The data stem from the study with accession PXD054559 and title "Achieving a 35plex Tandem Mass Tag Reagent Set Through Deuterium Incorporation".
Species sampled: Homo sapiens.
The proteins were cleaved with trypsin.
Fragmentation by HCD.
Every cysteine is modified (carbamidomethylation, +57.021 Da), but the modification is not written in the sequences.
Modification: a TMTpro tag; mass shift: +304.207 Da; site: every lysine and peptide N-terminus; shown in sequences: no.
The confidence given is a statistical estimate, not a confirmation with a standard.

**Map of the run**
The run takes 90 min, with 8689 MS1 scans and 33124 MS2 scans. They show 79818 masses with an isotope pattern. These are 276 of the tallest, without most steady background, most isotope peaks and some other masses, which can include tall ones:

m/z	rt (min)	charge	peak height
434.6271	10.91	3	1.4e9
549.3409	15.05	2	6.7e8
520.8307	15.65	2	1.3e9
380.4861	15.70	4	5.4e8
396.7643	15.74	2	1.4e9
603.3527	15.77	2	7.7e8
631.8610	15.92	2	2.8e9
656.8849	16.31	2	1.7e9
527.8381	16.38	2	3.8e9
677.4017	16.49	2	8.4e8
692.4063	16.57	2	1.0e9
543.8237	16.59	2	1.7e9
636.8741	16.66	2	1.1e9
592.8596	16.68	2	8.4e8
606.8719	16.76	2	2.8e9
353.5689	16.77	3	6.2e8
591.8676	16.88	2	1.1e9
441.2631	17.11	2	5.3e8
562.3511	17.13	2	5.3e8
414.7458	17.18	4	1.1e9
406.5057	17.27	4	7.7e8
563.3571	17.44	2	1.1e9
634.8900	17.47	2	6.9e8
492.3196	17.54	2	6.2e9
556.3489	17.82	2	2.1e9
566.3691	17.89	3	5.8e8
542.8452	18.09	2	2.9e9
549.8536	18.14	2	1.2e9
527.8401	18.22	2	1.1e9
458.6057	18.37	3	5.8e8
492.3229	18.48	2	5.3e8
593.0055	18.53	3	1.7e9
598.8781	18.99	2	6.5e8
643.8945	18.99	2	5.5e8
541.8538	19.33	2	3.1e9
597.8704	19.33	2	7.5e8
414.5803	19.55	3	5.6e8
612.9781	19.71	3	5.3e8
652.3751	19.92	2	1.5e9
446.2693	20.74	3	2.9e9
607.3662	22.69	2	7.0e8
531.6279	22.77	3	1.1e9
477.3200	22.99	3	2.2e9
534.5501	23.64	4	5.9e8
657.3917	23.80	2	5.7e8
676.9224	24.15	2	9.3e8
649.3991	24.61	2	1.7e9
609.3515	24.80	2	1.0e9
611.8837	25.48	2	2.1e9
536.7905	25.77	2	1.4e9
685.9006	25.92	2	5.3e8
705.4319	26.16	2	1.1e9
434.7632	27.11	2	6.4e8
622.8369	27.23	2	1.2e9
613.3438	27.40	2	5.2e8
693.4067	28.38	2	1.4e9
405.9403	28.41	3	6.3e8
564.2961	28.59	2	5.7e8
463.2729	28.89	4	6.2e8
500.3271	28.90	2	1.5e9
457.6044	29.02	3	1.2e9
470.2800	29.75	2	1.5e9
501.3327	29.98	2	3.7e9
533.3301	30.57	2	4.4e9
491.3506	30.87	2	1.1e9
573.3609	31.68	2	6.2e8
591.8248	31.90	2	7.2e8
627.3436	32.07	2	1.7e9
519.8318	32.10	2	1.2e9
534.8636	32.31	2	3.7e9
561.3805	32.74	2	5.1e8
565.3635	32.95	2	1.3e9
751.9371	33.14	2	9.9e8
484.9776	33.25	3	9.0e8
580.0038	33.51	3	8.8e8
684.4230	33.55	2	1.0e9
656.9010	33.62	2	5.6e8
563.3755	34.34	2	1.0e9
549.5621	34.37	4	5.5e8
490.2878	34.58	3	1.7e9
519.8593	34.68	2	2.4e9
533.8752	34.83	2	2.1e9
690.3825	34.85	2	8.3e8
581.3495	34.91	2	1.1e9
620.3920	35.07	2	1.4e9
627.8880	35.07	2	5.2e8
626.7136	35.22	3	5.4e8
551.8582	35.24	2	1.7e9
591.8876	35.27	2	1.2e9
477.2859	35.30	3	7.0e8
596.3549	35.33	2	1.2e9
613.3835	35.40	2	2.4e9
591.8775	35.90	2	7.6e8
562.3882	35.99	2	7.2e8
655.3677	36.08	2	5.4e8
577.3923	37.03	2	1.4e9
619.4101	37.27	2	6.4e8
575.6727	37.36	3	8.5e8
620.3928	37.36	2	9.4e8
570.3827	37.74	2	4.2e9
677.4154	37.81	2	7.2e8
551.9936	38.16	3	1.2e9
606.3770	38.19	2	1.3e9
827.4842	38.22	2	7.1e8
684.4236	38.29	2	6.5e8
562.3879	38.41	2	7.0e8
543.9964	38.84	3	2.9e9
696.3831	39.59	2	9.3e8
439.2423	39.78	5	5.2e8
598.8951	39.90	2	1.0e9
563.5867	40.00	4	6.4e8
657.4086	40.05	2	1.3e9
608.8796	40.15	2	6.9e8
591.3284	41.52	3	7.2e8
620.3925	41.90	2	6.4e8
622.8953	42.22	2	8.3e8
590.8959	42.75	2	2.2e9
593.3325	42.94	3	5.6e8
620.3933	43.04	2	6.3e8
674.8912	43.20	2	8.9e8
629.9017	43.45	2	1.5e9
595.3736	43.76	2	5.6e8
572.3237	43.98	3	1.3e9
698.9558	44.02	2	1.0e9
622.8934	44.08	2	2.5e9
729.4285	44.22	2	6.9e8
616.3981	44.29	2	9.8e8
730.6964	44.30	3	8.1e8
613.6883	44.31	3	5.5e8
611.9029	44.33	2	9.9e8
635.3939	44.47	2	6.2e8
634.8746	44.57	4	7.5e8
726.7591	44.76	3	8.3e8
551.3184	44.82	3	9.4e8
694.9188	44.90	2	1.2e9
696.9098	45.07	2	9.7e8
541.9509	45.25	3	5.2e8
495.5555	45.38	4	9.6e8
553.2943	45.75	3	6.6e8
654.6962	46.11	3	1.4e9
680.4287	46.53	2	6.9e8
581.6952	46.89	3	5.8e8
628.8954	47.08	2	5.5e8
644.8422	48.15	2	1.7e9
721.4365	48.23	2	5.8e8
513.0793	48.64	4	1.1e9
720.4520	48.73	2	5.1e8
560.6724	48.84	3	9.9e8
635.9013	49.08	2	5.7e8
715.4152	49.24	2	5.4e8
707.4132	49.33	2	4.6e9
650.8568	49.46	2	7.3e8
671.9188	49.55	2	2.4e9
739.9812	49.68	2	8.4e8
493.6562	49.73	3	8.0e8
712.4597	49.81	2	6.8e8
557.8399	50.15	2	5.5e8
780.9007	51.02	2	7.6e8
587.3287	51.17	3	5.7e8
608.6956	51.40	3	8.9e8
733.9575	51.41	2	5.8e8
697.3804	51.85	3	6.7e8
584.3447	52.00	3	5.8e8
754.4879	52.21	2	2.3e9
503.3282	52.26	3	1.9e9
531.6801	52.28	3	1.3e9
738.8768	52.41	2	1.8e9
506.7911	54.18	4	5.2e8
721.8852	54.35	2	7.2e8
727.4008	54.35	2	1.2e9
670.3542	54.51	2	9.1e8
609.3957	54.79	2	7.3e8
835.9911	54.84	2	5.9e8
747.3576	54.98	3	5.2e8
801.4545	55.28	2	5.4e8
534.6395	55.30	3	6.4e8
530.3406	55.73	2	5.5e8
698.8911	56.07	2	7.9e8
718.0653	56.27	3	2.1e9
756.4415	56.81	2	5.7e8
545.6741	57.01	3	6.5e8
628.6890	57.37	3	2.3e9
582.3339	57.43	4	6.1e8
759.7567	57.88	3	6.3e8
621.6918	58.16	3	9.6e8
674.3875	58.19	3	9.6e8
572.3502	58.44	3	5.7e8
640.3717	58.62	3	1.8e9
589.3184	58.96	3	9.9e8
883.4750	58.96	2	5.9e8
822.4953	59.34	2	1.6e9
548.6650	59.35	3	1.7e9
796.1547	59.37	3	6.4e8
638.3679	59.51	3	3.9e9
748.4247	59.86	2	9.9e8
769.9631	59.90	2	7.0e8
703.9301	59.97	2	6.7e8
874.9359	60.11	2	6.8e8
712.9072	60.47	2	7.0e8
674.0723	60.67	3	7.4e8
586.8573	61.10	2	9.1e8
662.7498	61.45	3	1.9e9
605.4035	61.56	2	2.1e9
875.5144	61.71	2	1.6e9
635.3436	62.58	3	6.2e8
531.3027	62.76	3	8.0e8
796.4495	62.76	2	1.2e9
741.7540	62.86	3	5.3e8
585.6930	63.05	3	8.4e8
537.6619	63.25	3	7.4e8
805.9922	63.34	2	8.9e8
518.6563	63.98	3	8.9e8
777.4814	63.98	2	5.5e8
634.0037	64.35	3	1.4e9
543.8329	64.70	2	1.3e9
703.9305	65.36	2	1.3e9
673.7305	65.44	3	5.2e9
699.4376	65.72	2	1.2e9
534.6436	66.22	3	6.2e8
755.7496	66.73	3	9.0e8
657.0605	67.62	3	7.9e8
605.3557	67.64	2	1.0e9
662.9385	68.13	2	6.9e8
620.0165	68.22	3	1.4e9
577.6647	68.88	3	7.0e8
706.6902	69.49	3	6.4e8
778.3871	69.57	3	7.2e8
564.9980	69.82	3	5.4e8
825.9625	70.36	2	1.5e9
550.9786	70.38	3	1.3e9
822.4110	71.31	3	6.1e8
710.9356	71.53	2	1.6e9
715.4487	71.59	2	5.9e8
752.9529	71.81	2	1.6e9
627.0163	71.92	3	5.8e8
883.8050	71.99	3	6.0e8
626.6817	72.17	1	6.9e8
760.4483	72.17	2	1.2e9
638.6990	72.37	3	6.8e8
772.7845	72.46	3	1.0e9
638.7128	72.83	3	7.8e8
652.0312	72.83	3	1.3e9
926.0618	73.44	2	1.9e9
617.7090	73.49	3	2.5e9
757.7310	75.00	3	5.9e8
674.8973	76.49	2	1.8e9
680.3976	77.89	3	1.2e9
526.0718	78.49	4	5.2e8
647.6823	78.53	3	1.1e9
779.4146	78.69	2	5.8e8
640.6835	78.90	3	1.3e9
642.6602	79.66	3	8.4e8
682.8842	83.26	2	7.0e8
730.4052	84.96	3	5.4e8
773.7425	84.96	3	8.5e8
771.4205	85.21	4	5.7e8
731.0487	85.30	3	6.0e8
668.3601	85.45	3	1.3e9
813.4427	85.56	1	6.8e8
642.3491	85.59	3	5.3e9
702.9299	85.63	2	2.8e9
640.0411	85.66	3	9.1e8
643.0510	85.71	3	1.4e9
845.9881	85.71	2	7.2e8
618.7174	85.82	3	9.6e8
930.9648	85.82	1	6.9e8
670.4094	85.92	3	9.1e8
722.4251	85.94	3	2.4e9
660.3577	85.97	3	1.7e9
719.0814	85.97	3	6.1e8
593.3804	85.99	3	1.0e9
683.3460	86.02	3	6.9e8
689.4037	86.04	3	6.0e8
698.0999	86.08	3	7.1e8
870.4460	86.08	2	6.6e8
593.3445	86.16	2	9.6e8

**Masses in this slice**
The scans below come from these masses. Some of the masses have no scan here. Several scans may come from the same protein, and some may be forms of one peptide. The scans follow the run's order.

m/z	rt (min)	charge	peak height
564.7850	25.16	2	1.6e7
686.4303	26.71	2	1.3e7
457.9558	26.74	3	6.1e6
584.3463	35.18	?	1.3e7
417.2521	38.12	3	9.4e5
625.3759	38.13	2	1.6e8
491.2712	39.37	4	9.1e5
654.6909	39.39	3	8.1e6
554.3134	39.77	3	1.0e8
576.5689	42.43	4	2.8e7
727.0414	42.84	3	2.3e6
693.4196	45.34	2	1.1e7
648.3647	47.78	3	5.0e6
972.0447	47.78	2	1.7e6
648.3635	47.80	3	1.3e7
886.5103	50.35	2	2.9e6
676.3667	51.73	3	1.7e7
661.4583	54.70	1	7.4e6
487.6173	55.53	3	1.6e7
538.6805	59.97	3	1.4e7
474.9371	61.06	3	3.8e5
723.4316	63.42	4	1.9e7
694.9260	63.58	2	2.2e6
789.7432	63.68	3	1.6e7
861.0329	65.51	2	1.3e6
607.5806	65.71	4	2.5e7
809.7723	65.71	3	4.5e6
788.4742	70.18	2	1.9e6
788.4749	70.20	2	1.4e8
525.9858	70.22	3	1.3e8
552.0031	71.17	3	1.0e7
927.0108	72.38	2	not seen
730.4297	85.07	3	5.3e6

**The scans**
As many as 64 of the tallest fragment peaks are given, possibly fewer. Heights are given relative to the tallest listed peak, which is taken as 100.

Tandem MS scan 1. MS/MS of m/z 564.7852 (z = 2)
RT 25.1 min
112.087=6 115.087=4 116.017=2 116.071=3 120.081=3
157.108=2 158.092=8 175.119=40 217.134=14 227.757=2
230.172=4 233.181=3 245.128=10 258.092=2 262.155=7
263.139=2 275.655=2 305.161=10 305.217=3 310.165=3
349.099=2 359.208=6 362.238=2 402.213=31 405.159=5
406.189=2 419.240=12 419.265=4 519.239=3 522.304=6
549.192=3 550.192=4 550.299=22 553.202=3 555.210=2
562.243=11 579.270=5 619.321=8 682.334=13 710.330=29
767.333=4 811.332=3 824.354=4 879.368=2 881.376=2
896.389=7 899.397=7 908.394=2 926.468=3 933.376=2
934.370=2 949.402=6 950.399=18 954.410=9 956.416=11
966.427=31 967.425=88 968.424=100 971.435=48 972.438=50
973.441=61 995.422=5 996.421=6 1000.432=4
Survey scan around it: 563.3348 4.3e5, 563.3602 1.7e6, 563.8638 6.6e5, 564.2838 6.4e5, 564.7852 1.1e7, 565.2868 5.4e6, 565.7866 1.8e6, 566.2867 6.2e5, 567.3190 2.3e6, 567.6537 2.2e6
Peak assignments: 175.119 (y1); 419.240 (y3); 579.270 (y4); 767.333 (y6); 362.238 (b1); 550.299 (b3); 710.330 (b4); 157.108 (y1-H2O); 158.092 (y1-NH3); 305.161 (y2-NH3); 402.213 (y3-NH3); 562.243 (y4-NH3); 522.304 (a3); 682.334 (a4); 349.099 (internal GMC); 405.159 (internal CPF); 112.087 (Imm-R-NH3); 120.081 (Imm-F); 305.217 (cleaved tag)
Proposed peptide: GGMCPFR, confident
Source protein: Cleavage and polyadenylation specificity factor subunit 4 (CPSF4, O95639)

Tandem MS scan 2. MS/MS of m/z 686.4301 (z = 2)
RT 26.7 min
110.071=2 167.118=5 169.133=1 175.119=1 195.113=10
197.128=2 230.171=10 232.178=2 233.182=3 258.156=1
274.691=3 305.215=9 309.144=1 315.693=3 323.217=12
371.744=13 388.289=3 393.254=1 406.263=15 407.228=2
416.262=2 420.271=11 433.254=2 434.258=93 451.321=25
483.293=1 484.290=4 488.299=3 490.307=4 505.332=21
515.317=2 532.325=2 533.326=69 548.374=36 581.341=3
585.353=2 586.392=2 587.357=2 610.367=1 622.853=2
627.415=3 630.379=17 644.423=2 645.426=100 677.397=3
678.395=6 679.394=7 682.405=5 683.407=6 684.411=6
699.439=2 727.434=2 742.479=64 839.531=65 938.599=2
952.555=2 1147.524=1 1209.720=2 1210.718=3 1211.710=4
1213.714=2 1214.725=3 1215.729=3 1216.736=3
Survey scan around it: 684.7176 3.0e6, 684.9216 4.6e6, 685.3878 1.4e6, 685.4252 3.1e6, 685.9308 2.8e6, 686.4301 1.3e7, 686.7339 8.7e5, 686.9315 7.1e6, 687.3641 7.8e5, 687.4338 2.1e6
Peak assignments: 451.321 (y1); 548.374 (y2); 645.426 (y3); 742.479 (y4); 371.744 (y4++); 839.531 (y5); 420.271 (y5++); 938.599 (y6); 434.258 (b1); 533.326 (b2); 630.379 (b3); 727.434 (b4); 627.415 (y3-H2O); 515.317 (b2-H2O); 406.263 (a1); 505.332 (a2); 699.439 (a4); 167.118 (internal PP-CO); 169.133 (internal VP-CO); 195.113 (internal PP); 197.128 (internal VP); 305.215 (cleaved tag)
Proposed peptide: EVPPPPK, confident
Source protein: Protein SON (SON, P18583) (or a close relative)

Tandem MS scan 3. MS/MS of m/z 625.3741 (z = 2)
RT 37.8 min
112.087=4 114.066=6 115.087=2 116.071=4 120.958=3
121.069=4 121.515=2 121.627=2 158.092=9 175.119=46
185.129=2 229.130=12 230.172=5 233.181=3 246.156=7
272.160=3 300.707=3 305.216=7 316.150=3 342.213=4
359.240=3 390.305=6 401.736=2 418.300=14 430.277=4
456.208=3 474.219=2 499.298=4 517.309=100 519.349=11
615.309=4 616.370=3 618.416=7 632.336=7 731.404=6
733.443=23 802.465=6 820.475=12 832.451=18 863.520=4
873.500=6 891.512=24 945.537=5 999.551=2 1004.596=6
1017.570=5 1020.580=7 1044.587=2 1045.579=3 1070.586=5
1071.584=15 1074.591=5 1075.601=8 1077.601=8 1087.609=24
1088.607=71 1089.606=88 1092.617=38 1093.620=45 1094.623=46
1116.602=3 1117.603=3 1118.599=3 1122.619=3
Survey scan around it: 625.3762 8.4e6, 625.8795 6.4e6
Peak assignments: 175.119 (y1); 246.156 (y2); 359.240 (y3); 430.277 (y4); 517.309 (y5); 632.336 (y6); 731.404 (y7); 832.451 (y8); 418.300 (b1); 519.349 (b2); 618.416 (b3); 733.443 (b4); 820.475 (b5); 891.512 (b6); 1004.596 (b7); 158.092 (y1-NH3); 229.130 (y2-NH3); 342.213 (y3-NH3); 499.298 (y5-H2O); 615.309 (y6-NH3); 802.465 (b5-H2O); 873.500 (b6-H2O); 390.305 (a1); 863.520 (a6); 616.370 (prec-H2O++); 185.129 (internal AI); 272.160 (internal SAI); 316.150 (internal TVD); 112.087 (Imm-R-NH3); 305.216 (cleaved tag)
Proposed peptide: LTVDSAIAR, confident
Source protein: Desmoplakin (DSP, P15924)

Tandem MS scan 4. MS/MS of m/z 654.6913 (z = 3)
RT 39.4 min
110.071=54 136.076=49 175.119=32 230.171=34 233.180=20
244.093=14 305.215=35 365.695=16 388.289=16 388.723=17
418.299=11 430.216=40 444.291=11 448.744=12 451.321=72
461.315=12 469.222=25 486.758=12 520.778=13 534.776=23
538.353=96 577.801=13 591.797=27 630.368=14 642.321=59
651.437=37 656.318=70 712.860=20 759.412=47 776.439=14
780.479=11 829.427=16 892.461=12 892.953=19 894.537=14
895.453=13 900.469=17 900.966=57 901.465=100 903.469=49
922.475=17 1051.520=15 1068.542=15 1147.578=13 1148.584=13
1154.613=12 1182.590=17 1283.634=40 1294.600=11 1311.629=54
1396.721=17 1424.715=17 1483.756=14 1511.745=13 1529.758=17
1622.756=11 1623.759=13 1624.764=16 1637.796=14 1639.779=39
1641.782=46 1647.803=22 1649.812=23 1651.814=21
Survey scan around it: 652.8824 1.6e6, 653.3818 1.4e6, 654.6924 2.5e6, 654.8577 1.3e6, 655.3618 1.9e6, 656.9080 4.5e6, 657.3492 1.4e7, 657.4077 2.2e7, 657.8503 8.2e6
Peak assignments: 451.321 (y1); 538.353 (y2); 651.437 (y3); 780.479 (y4); 461.315 (b1); 776.439 (b3); 388.723 (b3++); 1068.542 (b5); 534.776 (b5++); 1182.590 (b6); 591.797 (b6++); 1311.629 (b7); 656.318 (b7++); 1424.715 (b8); 712.860 (b8++); 1511.745 (b9); 630.368 (b2-NH3); 759.412 (b3-NH3); 922.475 (b4-NH3); 1051.520 (b5-NH3); 1294.600 (b7-NH3); 1283.634 (a7); 1396.721 (a8); 1483.756 (a9); 244.093 (internal EN); 136.076 (Imm-Y); 305.215 (cleaved tag)
Proposed peptide: RWEYENELSK, confident
Source protein: Desmoplakin (DSP, P15924)

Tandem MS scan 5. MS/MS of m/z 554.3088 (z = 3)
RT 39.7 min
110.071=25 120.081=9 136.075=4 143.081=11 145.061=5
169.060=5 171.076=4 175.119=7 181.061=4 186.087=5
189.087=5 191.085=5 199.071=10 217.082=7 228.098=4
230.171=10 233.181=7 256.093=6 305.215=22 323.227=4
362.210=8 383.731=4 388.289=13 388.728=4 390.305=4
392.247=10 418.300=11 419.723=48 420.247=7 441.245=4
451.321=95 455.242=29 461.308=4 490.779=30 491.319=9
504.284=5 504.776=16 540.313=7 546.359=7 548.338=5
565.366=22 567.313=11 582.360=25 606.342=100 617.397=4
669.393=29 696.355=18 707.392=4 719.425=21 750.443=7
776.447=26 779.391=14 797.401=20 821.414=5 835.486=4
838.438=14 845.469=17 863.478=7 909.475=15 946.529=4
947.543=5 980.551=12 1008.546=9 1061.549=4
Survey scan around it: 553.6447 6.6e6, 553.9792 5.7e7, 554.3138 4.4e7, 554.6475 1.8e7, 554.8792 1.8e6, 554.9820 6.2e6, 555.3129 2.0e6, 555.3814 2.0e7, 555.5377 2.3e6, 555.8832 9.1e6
Peak assignments: 451.321 (y1); 582.360 (y2); 669.393 (y3); 392.247 (b1); 491.319 (b2); 606.342 (b3); 719.425 (b4); 776.447 (b5); 863.478 (b6); 845.469 (b6-H2O); 1061.549 (b8-H2O); 835.486 (a6); 305.215 (cleaved tag)
Proposed peptide: SVDLGSESMK, confident
Source protein: Hypoxia up-regulated protein 1 (HYOU1, Q9Y4L1)

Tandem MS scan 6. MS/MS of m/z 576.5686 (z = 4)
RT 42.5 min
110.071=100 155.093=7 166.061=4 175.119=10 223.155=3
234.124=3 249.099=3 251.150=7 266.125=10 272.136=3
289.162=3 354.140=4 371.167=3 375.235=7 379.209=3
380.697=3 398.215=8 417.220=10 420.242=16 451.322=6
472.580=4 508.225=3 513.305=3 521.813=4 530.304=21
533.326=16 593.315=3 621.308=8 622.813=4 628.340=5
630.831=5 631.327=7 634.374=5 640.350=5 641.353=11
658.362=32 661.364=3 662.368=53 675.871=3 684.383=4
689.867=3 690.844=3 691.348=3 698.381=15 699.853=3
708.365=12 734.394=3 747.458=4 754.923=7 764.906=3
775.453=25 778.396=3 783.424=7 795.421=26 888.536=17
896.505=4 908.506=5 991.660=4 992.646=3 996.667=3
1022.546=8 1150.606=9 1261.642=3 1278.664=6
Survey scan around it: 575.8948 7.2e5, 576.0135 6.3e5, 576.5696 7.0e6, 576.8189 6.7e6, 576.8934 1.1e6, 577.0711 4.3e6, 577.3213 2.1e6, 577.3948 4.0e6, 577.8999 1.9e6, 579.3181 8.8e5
Peak assignments: 175.119 (y1); 289.162 (y2); 417.220 (y3); 530.304 (y4); 658.362 (y5); 795.421 (y6); 398.215 (y6++); 908.506 (y7); 1022.546 (y8); 1150.606 (y9); 1278.664 (y10); 708.365 (y11++); 472.580 (y11+++); 764.906 (y12++); 420.242 (b1); 533.326 (b2); 662.368 (b3); 775.453 (b4); 888.536 (b5); 513.305 (b6++); 698.381 (b9++); 754.923 (b10++); 272.136 (y2-NH3); 778.396 (y6-NH3); 1261.642 (y10-NH3); 631.327 (y10-NH3++); 699.853 (y11-NH3++); 689.867 (b9-NH3++); 634.374 (a3); 747.458 (a4); 223.155 (internal LH-CO); 251.150 (internal LH); 266.125 (internal HQ); 371.167 (internal QQN); 379.209 (internal LHQ); 508.225 (internal HQQN); 110.071 (Imm-H)
Proposed peptide: DLEILHQQNIHQLQNR, confident
Source protein: Spindle assembly abnormal protein 6 homolog (SASS6, Q6UVJ0)

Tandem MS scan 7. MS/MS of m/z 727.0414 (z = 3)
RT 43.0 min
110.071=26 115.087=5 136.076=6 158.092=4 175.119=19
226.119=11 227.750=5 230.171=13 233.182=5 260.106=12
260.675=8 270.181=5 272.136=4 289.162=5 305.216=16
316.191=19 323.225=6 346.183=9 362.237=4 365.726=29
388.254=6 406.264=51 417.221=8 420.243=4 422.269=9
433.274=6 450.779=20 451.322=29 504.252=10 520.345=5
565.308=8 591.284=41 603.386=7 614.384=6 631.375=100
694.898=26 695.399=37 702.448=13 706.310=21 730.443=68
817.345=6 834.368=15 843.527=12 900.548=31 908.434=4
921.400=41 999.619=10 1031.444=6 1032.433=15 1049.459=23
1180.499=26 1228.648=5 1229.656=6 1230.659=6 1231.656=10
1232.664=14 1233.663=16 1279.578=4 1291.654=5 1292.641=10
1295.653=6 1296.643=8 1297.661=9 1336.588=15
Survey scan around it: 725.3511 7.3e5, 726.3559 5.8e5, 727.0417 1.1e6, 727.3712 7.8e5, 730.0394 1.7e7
Peak assignments: 175.119 (y1); 289.162 (y2); 346.183 (y3); 417.221 (y4); 504.252 (y5); 591.284 (y6); 706.310 (y7); 834.368 (y8); 921.400 (y9); 1049.459 (y10); 1180.499 (y11); 1279.578 (y12); 1336.588 (y13); 406.264 (b1); 631.375 (b3); 730.443 (b4); 843.527 (b5); 900.548 (b6); 999.619 (b7); 158.092 (y1-NH3); 272.136 (y2-NH3); 817.345 (y8-NH3); 1031.444 (y10-H2O); 1032.433 (y10-NH3); 603.386 (a3); 702.448 (a4); 226.119 (internal PQ); 260.106 (internal MQ); 270.181 (internal VIG); 305.216 (cleaved tag)
Proposed peptide: TPQVIGVMQSQN(+0.98)SSAGNR, confident
Source protein: Cleavage and polyadenylation specificity factor subunit 4 (CPSF4, O95639)

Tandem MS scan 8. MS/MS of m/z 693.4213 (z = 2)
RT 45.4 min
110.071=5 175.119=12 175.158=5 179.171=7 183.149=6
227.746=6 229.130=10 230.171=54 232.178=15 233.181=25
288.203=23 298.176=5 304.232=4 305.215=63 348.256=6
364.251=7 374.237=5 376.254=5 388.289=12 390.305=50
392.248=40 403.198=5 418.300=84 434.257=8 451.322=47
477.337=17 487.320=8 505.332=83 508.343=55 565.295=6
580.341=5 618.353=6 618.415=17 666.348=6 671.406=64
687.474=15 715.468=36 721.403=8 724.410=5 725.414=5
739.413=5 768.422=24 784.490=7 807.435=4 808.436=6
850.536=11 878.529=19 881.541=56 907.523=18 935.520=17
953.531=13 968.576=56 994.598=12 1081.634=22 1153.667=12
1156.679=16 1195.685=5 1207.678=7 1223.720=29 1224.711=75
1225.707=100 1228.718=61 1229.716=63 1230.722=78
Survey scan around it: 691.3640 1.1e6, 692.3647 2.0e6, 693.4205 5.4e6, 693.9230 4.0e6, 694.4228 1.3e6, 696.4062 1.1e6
Peak assignments: 451.322 (y1); 508.343 (y2); 671.406 (y3); 418.300 (b1); 935.520 (b6); 390.305 (a1); 907.523 (a6); 305.215 (cleaved tag)
Proposed peptide: LAEPYGK, tentative
Source protein: Matrin-3 (MATR3, P43243), if the peptide is right

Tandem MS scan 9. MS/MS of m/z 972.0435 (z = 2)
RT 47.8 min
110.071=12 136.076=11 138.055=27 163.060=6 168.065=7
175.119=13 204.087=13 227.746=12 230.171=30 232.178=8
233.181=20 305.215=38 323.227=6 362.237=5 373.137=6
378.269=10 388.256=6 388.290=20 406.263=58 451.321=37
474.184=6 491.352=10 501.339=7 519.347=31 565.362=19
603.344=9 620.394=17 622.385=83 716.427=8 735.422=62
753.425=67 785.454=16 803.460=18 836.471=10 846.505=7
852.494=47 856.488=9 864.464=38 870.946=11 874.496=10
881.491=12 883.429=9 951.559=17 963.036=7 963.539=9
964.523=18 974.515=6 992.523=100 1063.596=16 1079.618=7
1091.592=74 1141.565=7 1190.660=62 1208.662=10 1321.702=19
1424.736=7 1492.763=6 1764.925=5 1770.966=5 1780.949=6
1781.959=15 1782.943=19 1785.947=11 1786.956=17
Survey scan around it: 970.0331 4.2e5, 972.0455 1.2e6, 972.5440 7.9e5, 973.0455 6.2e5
Peak assignments: 451.321 (y1); 565.362 (y2); 622.385 (y3); 753.425 (y4); 852.494 (y5); 951.559 (y6); 1079.618 (y7); 1208.662 (y8); 1424.736 (y10); 406.263 (b1); 519.347 (b2); 620.394 (b3); 735.422 (b4); 864.464 (b5); 992.523 (b6); 1091.592 (b7); 1190.660 (b8); 1321.702 (b9); 1492.763 (b11); 501.339 (b2-H2O); 974.515 (b6-H2O); 378.269 (a1); 491.352 (a2); 836.471 (a5); 964.523 (a6); 1063.596 (a7); 963.036 (prec-H2O++); 373.137 (internal DEQ); 474.184 (internal TDEQ); 305.215 (cleaved tag); 963.539 (prec-H2O++ 13C)
Proposed peptide: TLTDEQVVMGNK, confident
Source protein: Vacuolar protein sorting-associated protein 8 homolog (VPS8, Q8N3P4)

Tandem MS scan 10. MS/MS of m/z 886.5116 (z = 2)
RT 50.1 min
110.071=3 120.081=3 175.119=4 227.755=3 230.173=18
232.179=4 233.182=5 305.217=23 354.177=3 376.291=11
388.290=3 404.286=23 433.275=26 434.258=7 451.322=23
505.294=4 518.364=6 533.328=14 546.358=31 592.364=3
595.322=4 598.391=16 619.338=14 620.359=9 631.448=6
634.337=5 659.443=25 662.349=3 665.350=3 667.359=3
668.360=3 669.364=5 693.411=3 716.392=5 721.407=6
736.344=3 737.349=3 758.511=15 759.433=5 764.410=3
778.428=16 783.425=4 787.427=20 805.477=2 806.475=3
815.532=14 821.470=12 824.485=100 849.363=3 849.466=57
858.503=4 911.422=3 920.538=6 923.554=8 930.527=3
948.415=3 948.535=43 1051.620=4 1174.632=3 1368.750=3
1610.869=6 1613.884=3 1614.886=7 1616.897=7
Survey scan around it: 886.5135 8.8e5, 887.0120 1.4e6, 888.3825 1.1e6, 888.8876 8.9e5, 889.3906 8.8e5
Peak assignments: 451.322 (y1); 598.391 (y2); 824.485 (y4); 923.554 (y5); 1051.620 (y7); 404.286 (b1); 533.328 (b2); 620.359 (b3); 721.407 (b4); 778.428 (b5); 849.466 (b6); 948.535 (b7); 1174.632 (b9); 806.475 (y4-H2O); 930.527 (b7-H2O); 376.291 (a1); 592.364 (a3); 693.411 (a4); 821.470 (a6); 920.538 (a7); 120.081 (Imm-F); 305.217 (cleaved tag)
Proposed peptide: VESTGAVPEFK, confident
Source protein: Hydroxysteroid dehydrogenase-like protein 2 (HSDL2, Q6YN16)

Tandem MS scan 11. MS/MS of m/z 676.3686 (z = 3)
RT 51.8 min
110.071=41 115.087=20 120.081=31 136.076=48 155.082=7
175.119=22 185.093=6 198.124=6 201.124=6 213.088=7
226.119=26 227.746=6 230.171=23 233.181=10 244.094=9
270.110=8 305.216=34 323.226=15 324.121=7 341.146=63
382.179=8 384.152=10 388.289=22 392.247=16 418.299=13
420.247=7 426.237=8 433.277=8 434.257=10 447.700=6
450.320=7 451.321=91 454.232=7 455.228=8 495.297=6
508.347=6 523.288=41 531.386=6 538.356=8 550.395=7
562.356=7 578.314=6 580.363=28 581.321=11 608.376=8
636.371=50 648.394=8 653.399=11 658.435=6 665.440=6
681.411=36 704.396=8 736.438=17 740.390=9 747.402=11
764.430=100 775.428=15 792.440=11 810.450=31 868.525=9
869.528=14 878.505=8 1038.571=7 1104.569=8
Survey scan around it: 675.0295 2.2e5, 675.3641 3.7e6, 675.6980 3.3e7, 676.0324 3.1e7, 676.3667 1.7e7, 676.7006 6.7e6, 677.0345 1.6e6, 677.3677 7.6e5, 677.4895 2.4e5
Peak assignments: 451.321 (y1); 580.363 (y2); 681.411 (y3); 810.450 (y4); 1038.571 (y6); 392.247 (b1); 523.288 (b2); 636.371 (b3); 764.430 (b4); 1104.569 (b7); 562.356 (y2-H2O); 792.440 (y4-H2O); 747.402 (b4-NH3); 495.297 (a2); 608.376 (a3); 736.438 (a4); 198.124 (internal QP-CO); 226.119 (internal QP); 244.094 (internal QD); 341.146 (internal PQD); 454.232 (internal PQDI); 305.216 (cleaved tag)
Proposed peptide: SMLQPQDIETEK, confident
Source protein: Myb/SANT-like DNA-binding domain-containing protein 4 (MSANTD4, Q8NCY6)

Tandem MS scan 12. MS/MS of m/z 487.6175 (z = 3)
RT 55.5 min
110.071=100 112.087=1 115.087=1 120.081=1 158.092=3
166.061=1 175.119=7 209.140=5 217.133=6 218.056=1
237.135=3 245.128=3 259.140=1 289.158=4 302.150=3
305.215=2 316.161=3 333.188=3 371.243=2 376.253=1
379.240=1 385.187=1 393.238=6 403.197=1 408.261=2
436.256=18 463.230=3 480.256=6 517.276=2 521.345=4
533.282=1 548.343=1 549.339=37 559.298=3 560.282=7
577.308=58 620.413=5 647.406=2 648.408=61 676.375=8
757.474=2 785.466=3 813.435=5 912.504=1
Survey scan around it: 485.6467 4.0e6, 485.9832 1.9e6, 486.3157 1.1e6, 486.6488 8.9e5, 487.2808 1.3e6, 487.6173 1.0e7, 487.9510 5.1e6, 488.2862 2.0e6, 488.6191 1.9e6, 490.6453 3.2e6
Peak assignments: 175.119 (y1); 333.188 (y3); 480.256 (y4); 577.308 (y5); 289.158 (y5++); 676.375 (y6); 813.435 (y7); 912.504 (y8); 436.256 (b1); 549.339 (b2); 648.408 (b3); 785.466 (b4); 393.238 (b4++); 158.092 (y1-NH3); 259.140 (y2-NH3); 316.161 (y3-NH3); 463.230 (y4-NH3); 559.298 (y5-H2O); 560.282 (y5-NH3); 408.261 (a1); 521.345 (a2); 620.413 (a3); 757.474 (a4); 209.140 (internal VH-CO); 217.133 (internal PF-CO); 237.135 (internal VH); 245.128 (internal PF); 302.150 (internal PFG); 403.197 (internal PFGT); 110.071 (Imm-H); 112.087 (Imm-R-NH3); 120.081 (Imm-F); 305.215 (cleaved tag)
Proposed peptide: MIVHVPFGTR, confident
Source protein: Biotin--protein ligase (HLCS, P50747)

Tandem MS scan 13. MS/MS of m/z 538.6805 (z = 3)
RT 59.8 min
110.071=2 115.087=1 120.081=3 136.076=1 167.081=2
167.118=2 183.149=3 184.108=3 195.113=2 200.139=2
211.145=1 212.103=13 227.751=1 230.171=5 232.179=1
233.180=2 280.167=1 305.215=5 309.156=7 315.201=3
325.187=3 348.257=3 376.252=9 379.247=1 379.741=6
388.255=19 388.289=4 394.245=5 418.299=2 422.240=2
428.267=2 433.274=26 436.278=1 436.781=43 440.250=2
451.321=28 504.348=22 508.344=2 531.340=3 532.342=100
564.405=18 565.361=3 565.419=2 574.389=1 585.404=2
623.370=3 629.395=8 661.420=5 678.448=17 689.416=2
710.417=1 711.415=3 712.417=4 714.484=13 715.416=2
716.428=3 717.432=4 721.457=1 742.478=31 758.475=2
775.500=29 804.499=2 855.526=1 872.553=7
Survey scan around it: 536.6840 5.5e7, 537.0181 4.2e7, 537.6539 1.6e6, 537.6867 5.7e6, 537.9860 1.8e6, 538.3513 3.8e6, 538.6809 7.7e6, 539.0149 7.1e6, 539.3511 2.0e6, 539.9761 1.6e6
Peak assignments: 451.321 (y1); 564.405 (y2); 678.448 (y3); 775.500 (y4); 388.255 (y4++); 872.553 (y5); 436.781 (y5++); 376.252 (b1); 433.274 (b2); 532.342 (b3); 629.395 (b4); 742.478 (b5); 661.420 (y3-NH3); 758.475 (y4-NH3); 379.741 (y4-NH3++); 855.526 (y5-NH3); 428.267 (y5-NH3++); 348.257 (a1); 504.348 (a3); 714.484 (a5); 167.118 (internal PP-CO); 183.149 (internal PL-CO); 184.108 (internal PN-CO); 195.113 (internal PP); 211.145 (internal PL); 212.103 (internal PN); 309.156 (internal PPN); 325.187 (internal PNL); 422.240 (internal LPPN); 305.215 (cleaved tag)
Proposed peptide: AGVPLPPNLK, confident
Source protein: Protein SON (SON, P18583)

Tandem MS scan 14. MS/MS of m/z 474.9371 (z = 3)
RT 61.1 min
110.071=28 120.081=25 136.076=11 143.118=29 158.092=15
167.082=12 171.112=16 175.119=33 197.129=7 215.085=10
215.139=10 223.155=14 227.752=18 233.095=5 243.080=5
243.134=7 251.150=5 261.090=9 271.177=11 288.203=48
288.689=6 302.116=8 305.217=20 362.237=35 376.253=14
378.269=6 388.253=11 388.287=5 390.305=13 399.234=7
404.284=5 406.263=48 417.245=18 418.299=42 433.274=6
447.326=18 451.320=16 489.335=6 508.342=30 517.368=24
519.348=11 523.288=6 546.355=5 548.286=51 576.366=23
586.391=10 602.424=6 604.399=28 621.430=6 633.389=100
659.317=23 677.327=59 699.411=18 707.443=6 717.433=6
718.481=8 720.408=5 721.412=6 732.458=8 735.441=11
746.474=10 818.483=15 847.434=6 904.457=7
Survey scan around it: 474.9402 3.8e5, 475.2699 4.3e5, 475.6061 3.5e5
Peak assignments: 175.119 (y1); 288.203 (y2); 417.245 (y3); 548.286 (y4); 677.327 (y5); 847.434 (y7); 904.457 (y8); 406.263 (b1); 519.348 (b2); 576.366 (b3); 633.389 (b4); 746.474 (b5); 158.092 (y1-NH3); 271.177 (y2-NH3); 399.234 (y3-H2O); 659.317 (y5-H2O); 378.269 (a1); 718.481 (a5); 143.118 (internal LG-CO); 171.112 (internal LG); 215.139 (internal LE-CO); 233.095 (internal EM-CO); 243.080 (internal EM-H2O); 243.134 (internal LE); 261.090 (internal EM); 305.217 (cleaved tag)
Proposed peptide: TLGGLEMELR, confident
Source protein: Hypoxia up-regulated protein 1 (HYOU1, Q9Y4L1)

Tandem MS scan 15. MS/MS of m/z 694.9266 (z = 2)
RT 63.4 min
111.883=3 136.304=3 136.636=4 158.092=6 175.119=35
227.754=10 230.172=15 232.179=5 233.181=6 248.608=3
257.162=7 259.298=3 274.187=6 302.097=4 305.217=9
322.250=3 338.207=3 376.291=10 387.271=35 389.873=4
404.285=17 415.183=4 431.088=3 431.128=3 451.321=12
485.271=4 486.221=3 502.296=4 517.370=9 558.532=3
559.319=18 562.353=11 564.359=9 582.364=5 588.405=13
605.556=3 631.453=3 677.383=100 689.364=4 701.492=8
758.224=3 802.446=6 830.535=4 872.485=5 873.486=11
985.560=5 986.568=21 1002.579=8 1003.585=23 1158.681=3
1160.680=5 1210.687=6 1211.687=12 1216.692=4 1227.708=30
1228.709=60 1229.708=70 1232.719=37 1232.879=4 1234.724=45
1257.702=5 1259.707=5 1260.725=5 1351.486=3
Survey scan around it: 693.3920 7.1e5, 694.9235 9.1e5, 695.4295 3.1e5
Peak assignments: 175.119 (y1); 274.187 (y2); 387.271 (y3); 502.296 (y4); 559.319 (y5); 872.485 (y8); 985.560 (y9); 404.285 (b1); 517.370 (b2); 588.405 (b3); 701.492 (b4); 830.535 (b5); 1002.579 (b7); 158.092 (y1-NH3); 257.162 (y2-NH3); 485.271 (y4-NH3); 376.291 (a1); 302.097 (internal EGD); 415.183 (internal LEGD); 305.217 (cleaved tag)
Proposed peptide: VIALEGDIVR, confident
Source protein: Mitochondrial inner membrane protease subunit 2 (IMMP2L, Q96T52)

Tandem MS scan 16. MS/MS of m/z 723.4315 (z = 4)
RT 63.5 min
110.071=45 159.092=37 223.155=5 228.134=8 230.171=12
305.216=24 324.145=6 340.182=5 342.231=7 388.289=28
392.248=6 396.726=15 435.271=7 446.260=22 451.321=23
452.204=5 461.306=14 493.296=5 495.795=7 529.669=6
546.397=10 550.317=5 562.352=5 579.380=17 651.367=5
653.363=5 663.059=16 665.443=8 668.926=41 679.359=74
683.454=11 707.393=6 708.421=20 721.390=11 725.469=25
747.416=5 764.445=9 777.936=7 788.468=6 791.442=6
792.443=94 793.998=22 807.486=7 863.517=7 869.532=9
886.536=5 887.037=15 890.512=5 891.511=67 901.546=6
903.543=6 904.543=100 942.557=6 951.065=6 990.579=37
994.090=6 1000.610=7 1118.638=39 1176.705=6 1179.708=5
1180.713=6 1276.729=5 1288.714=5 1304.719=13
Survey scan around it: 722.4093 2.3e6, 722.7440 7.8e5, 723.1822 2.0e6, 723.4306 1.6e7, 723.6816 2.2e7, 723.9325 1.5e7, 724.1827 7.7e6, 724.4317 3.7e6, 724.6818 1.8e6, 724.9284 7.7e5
Peak assignments: 451.321 (y1); 579.380 (y2); 708.421 (y3); 807.486 (y4); 904.543 (y5); 668.926 (y6++); 725.469 (y7++); 793.998 (y8++); 529.669 (y8+++); 887.037 (y9++); 951.065 (y10++); 1000.610 (y11++); 392.248 (b1); 493.296 (b2); 550.317 (b3); 679.359 (b4); 792.443 (b5); 891.511 (b6); 990.579 (b7); 1118.638 (b8); 1304.719 (b9); 721.390 (b10++); 777.936 (b11++); 994.090 (b12++); 663.059 (b12+++); 562.352 (y2-NH3); 886.536 (y5-H2O); 942.557 (y10-NH3++); 651.367 (a4); 764.445 (a5); 863.517 (a6); 1276.729 (a9); 228.134 (internal VQ); 324.145 (internal WH); 452.204 (internal QWH); 546.397 (internal LK); 683.454 (internal HLK); 869.532 (internal WHLK); 110.071 (Imm-H); 159.092 (Imm-W); 305.216 (cleaved tag)
Proposed peptide: STGELVVQWHLKPVEQK, confident
Source protein: Large ribosomal subunit protein uL30m (MRPL30, Q8TCC3)

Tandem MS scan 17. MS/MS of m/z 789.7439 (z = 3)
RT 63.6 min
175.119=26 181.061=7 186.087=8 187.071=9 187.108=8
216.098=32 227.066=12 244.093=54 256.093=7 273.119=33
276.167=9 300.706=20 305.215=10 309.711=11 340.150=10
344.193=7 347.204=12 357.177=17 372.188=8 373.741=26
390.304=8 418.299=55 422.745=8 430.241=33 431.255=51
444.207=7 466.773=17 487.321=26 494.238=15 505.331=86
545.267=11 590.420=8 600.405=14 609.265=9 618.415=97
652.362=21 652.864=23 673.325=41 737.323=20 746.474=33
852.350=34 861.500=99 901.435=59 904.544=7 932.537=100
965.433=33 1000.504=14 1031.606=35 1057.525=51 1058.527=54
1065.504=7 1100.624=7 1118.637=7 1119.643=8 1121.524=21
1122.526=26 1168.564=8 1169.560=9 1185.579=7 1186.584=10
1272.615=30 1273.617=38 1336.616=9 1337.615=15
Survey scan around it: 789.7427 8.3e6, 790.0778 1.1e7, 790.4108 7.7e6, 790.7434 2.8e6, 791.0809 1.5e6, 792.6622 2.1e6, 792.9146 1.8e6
Peak assignments: 175.119 (y1); 276.167 (y2); 347.204 (y3); 494.238 (y4); 609.265 (y5); 737.323 (y6); 852.350 (y7); 965.433 (y8); 1121.524 (y10); 1336.616 (y12); 418.299 (b1); 505.331 (b2); 618.415 (b3); 746.474 (b4); 861.500 (b5); 932.537 (b6); 1031.606 (b7); 1118.637 (b8); 430.241 (y4-CH4SO); 545.267 (y5-CH4SO); 673.325 (y6-CH4SO); 901.435 (y8-CH4SO); 1000.504 (y9-CH4SO); 1057.525 (y10-CH4SO); 1185.579 (y11-CH4SO); 1272.615 (y12-CH4SO); 487.321 (b2-H2O); 600.405 (b3-H2O); 1100.624 (b8-H2O); 390.304 (a1); 590.420 (a3); 904.544 (a6); 186.087 (internal QG); 187.071 (internal DA); 187.108 (internal VS); 216.098 (internal SQ); 244.093 (internal QD); 273.119 (internal SQG); 357.177 (internal LQD); 372.188 (internal VSQG); 444.207 (internal SLQD); 305.215 (cleaved tag); 1058.527 (y10-CH4SO 13C); 1119.643 (b8 13C); 1122.526 (y10 13C); 1186.584 (y11-CH4SO 13C); 1273.617 (y12-CH4SO 13C)
Proposed peptide: LSLQDAVSQGVIDQDM(+15.99)ATR, confident
Source protein: Desmoplakin (DSP, P15924)

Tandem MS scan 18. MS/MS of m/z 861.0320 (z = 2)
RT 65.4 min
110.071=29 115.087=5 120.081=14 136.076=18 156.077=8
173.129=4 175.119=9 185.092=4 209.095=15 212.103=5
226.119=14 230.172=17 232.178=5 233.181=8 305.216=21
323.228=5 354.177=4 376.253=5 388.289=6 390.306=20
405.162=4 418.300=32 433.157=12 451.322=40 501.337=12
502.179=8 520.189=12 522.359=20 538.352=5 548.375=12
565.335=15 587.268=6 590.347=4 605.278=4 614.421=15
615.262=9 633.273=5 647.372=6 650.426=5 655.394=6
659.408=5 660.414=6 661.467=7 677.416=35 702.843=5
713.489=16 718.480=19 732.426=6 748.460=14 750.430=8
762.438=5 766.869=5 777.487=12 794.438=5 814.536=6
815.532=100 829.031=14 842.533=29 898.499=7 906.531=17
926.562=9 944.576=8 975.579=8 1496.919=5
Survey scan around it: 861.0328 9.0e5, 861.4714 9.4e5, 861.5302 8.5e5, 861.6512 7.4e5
Peak assignments: 451.322 (y1); 522.359 (y2); 718.480 (y4); 815.532 (y5); 944.576 (y6); 418.300 (b1); 565.335 (b2); 777.487 (b4); 906.531 (b5); 926.562 (y6-H2O); 501.337 (b2-CH4SO); 614.421 (b3-CH4SO); 660.414 (b3-H2O); 713.489 (b4-CH4SO); 842.533 (b5-CH4SO); 390.306 (a1); 650.426 (a3); 829.031 (prec-CH4SO++); 305.216 (cleaved tag)
Proposed peptide: IM(+15.99)LVEPPVAK, confident
Source protein: Protein SON (SON, P18583)

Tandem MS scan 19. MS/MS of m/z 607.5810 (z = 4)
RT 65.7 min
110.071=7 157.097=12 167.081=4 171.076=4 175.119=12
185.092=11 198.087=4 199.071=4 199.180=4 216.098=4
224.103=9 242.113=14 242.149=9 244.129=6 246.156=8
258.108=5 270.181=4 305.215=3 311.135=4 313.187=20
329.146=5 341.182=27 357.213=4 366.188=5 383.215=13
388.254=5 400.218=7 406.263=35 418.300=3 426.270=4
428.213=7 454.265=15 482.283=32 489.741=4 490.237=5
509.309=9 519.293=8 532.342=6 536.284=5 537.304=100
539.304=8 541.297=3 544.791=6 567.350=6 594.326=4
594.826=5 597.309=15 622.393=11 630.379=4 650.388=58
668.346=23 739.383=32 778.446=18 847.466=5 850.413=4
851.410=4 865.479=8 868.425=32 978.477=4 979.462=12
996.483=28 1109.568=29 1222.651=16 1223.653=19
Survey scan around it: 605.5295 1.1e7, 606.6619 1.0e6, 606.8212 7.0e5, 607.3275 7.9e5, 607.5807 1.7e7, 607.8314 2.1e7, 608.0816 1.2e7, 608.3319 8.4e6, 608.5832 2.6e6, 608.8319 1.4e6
Peak assignments: 175.119 (y1); 246.156 (y2); 383.215 (y3); 482.283 (y4); 597.309 (y5); 668.346 (y6); 739.383 (y7); 868.425 (y8); 996.483 (y9); 1109.568 (y10); 1222.651 (y11); 406.263 (b1); 537.304 (b2); 650.388 (b3); 778.446 (b4); 865.479 (b5); 366.188 (y3-NH3); 850.413 (y8-H2O); 978.477 (y9-H2O); 979.462 (y9-NH3); 489.741 (y9-H2O++); 490.237 (y9-NH3++); 519.293 (b2-H2O); 847.466 (b5-H2O); 509.309 (a2); 622.393 (a3); 157.097 (internal GV); 167.081 (internal SP-H2O); 185.092 (internal SP); 198.087 (internal QS-H2O); 216.098 (internal QS); 224.103 (internal PSG-H2O); 242.113 (internal PSG); 242.149 (internal IQ); 244.129 (internal SGV); 258.108 (internal QE); 270.181 (internal GVI); 311.135 (internal QEA-H2O); 329.146 (internal QEA); 341.182 (internal PSGV); 357.213 (internal SGVI); 454.265 (internal PSGVI); 567.350 (internal PSGVIL); 110.071 (Imm-H); 305.215 (cleaved tag); 851.410 (y8-H2O 13C); 1223.653 (y11 13C)
Proposed peptide: TMIQSPSGVILQEAADVHAR, confident
Source protein: Desmoplakin (DSP, P15924)

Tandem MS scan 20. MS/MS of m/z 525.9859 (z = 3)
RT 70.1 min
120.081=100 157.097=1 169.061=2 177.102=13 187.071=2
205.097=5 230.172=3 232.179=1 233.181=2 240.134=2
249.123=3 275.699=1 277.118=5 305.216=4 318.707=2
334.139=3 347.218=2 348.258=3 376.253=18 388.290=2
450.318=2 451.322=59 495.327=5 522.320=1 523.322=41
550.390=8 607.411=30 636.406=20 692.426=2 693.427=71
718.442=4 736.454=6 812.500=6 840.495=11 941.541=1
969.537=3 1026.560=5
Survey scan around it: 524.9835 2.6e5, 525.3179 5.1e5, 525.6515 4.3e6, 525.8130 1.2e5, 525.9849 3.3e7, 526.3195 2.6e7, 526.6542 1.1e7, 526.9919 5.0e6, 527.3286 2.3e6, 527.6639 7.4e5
Peak assignments: 451.322 (y1); 550.390 (y2); 275.699 (y2++); 607.411 (y3); 736.454 (y4); 376.253 (b1); 523.322 (b2); 636.406 (b3); 693.427 (b4); 840.495 (b5); 969.537 (b6); 1026.560 (b7); 718.442 (y4-H2O); 348.258 (a1); 495.327 (a2); 812.500 (a5); 941.541 (a6); 157.097 (internal GV); 169.061 (internal EG-H2O); 177.102 (internal GF-CO); 187.071 (internal EG); 205.097 (internal GF); 249.123 (internal FE-CO); 277.118 (internal FE); 334.139 (internal GFE); 120.081 (Imm-F); 305.216 (cleaved tag)
Proposed peptide: AFIGFEGVK, confident
Source protein: Desmoplakin (DSP, P15924)

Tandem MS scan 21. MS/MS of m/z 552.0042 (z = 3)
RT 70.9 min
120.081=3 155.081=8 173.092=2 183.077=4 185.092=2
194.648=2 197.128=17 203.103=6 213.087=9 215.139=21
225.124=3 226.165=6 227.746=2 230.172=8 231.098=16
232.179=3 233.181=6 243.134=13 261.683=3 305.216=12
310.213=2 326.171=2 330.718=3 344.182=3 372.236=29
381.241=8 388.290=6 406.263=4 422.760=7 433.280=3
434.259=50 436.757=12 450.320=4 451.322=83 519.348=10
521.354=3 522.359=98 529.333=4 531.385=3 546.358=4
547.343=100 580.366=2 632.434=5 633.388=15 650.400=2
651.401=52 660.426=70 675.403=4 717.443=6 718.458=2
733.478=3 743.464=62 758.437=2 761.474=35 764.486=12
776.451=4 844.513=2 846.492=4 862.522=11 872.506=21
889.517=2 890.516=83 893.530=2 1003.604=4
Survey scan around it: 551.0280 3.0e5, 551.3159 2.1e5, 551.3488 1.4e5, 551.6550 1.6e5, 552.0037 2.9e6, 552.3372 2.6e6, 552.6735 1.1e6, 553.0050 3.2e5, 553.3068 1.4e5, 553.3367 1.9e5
Peak assignments: 451.322 (y1); 226.165 (y1++); 522.359 (y2); 261.683 (y2++); 651.401 (y3); 764.486 (y4); 893.530 (y5); 434.259 (b1); 547.343 (b2); 660.426 (b3); 761.474 (b4); 890.516 (b5); 1003.604 (b6); 633.388 (y3-H2O); 529.333 (b2-H2O); 743.464 (b4-H2O); 872.506 (b5-H2O); 406.263 (a1); 519.348 (a2); 632.434 (a3); 733.478 (a4); 862.522 (a5); 197.128 (internal LT-H2O); 203.103 (internal TE-CO); 213.087 (internal TE-H2O); 215.139 (internal LT); 225.124 (internal EL-H2O); 231.098 (internal TE); 243.134 (internal EL); 326.171 (internal LTE-H2O); 344.182 (internal LTE); 305.216 (cleaved tag)
Proposed peptide: EILTELEAK, confident
Source protein: E3 ubiquitin-protein ligase LRSAM1 (LRSAM1, Q6UWE0)

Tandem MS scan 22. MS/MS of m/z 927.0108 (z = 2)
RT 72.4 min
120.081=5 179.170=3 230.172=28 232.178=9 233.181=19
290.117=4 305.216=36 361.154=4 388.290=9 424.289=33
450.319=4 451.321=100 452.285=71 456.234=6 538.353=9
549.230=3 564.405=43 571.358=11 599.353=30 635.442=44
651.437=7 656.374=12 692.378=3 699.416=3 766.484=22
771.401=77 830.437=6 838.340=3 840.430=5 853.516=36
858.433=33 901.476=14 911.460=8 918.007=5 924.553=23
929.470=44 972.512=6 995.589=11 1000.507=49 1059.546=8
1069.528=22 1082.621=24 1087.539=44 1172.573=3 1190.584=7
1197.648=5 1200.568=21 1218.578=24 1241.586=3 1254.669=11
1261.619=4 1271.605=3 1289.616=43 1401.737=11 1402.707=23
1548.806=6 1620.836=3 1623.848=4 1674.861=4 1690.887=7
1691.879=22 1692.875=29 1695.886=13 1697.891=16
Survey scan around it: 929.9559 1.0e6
Peak assignments: 451.321 (y1); 564.405 (y2); 635.442 (y3); 766.484 (y4); 853.516 (y5); 924.553 (y6); 995.589 (y7); 1082.621 (y8); 1197.648 (y9); 1254.669 (y10); 1401.737 (y11); 452.285 (b1); 599.353 (b2); 656.374 (b3); 771.401 (b4); 858.433 (b5); 929.470 (b6); 1000.507 (b7); 1087.539 (b8); 1218.578 (b9); 1289.616 (b10); 1402.707 (b11); 840.430 (b5-H2O); 911.460 (b6-H2O); 1069.528 (b8-H2O); 1200.568 (b9-H2O); 1271.605 (b10-H2O); 424.289 (a1); 571.358 (a2); 830.437 (a5); 901.476 (a6); 972.512 (a7); 1059.546 (a8); 1190.584 (a9); 1261.619 (a10); 918.007 (prec-H2O++); 290.117 (internal ASM); 361.154 (internal AASM); 120.081 (Imm-F); 305.216 (cleaved tag)
Proposed peptide: FFGDSAASMAIK, confident
Source protein: Hypoxia up-regulated protein 1 (HYOU1, Q9Y4L1)

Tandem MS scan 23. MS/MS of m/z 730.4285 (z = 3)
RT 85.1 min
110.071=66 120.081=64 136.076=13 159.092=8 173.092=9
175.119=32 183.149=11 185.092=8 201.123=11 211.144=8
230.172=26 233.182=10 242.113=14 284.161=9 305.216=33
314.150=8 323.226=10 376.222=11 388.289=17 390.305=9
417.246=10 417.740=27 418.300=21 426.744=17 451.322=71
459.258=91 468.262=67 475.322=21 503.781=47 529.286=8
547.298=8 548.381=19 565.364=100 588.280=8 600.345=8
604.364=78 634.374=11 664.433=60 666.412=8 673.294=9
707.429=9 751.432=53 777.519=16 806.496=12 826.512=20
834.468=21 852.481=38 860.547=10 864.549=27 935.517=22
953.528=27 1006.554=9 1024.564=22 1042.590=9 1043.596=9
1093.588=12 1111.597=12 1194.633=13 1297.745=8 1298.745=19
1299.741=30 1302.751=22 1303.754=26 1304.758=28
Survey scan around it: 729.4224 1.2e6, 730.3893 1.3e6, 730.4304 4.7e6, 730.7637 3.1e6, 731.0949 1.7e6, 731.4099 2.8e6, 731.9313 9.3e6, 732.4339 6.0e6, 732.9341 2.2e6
Peak assignments: 451.322 (y1); 565.364 (y2); 664.433 (y3); 777.519 (y4); 864.549 (y5); 475.322 (b2); 604.364 (b3); 751.432 (b4); 852.481 (b5); 953.528 (b6); 1024.564 (b7); 1111.597 (b8); 834.468 (b5-H2O); 935.517 (b6-H2O); 1006.554 (b7-H2O); 1093.588 (b8-H2O); 1194.633 (b9-H2O); 173.092 (internal TA); 201.123 (internal LS); 120.081 (Imm-F); 305.216 (cleaved tag)
Proposed peptide: GIEFTTASTLSLVNK, confident
Source protein: Protein SON (SON, P18583)

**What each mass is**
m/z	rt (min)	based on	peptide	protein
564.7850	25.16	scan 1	GGMCPFR	CPSF4
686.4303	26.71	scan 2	EVPPPPK	SON (or a close relative)
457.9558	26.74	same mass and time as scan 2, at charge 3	EVPPPPK	SON (or a close relative)
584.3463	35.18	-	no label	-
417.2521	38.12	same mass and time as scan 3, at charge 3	LTVDSAIAR	DSP
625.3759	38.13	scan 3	LTVDSAIAR	DSP
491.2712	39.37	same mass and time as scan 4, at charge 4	RWEYENELSK	DSP
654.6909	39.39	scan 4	RWEYENELSK	DSP
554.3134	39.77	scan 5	SVDLGSESMK	HYOU1
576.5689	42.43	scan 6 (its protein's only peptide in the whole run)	DLEILHQQNIHQLQNR	SASS6 (rests on one peptide)
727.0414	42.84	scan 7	TPQVIGVMQSQN(+0.98)SSAGNR	CPSF4
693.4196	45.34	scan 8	LAEPYGK (only a guess)	MATR3, if the peptide is right
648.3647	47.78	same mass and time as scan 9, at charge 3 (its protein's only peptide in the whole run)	TLTDEQVVMGNK	VPS8 (rests on one peptide)
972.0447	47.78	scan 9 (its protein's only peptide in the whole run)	TLTDEQVVMGNK	VPS8 (rests on one peptide)
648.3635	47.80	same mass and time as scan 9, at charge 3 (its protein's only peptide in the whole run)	TLTDEQVVMGNK	VPS8 (rests on one peptide)
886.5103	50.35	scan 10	VESTGAVPEFK	HSDL2
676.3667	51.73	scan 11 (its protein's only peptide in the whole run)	SMLQPQDIETEK	MSANTD4 (rests on one peptide)
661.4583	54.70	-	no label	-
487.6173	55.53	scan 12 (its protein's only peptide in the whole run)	MIVHVPFGTR	HLCS (rests on one peptide)
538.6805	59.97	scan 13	AGVPLPPNLK	SON
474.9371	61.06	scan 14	TLGGLEMELR	HYOU1
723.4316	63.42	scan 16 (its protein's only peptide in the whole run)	STGELVVQWHLKPVEQK	MRPL30 (rests on one peptide)
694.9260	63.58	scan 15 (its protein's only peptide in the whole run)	VIALEGDIVR	IMMP2L (rests on one peptide)
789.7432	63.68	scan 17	LSLQDAVSQGVIDQDM(+15.99)ATR	DSP
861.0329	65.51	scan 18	IM(+15.99)LVEPPVAK	SON
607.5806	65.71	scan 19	TMIQSPSGVILQEAADVHAR	DSP
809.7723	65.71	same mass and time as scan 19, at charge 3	TMIQSPSGVILQEAADVHAR	DSP
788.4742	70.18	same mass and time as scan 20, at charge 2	AFIGFEGVK	DSP
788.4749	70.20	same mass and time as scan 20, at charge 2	AFIGFEGVK	DSP
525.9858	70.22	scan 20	AFIGFEGVK	DSP
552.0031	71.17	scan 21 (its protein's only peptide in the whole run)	EILTELEAK	LRSAM1 (rests on one peptide)
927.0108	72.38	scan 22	FFGDSAASMAIK	HYOU1
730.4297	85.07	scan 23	GIEFTTASTLSLVNK	SON

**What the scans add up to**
- Scans 1 and 7: 2 peptides of Cleavage and polyadenylation specificity factor subunit 4 (CPSF4, O95639). These scans cover residues 52-58 and 218-235 of its 269 residues.
- Scans 2, 13, 18 and 23: 4 peptides of Protein SON (SON, P18583). These scans cover residues 289-298, 1611-1625, 1707-1713 and 2073-2082 of its 2426 residues. 1 of the peptides could also come from a close relative.
- Scans 3, 4, 17, 19 and 20: 5 peptides of Desmoplakin (DSP, P15924). These scans cover residues 983-1002, 1341-1350, 2067-2075, 2669-2687 and 2694-2702 of its 2871 residues.
- Scans 5, 14 and 22: 3 peptides of Hypoxia up-regulated protein 1 (HYOU1, Q9Y4L1). These scans cover residues 37-46, 80-91 and 269-278 of its 999 residues.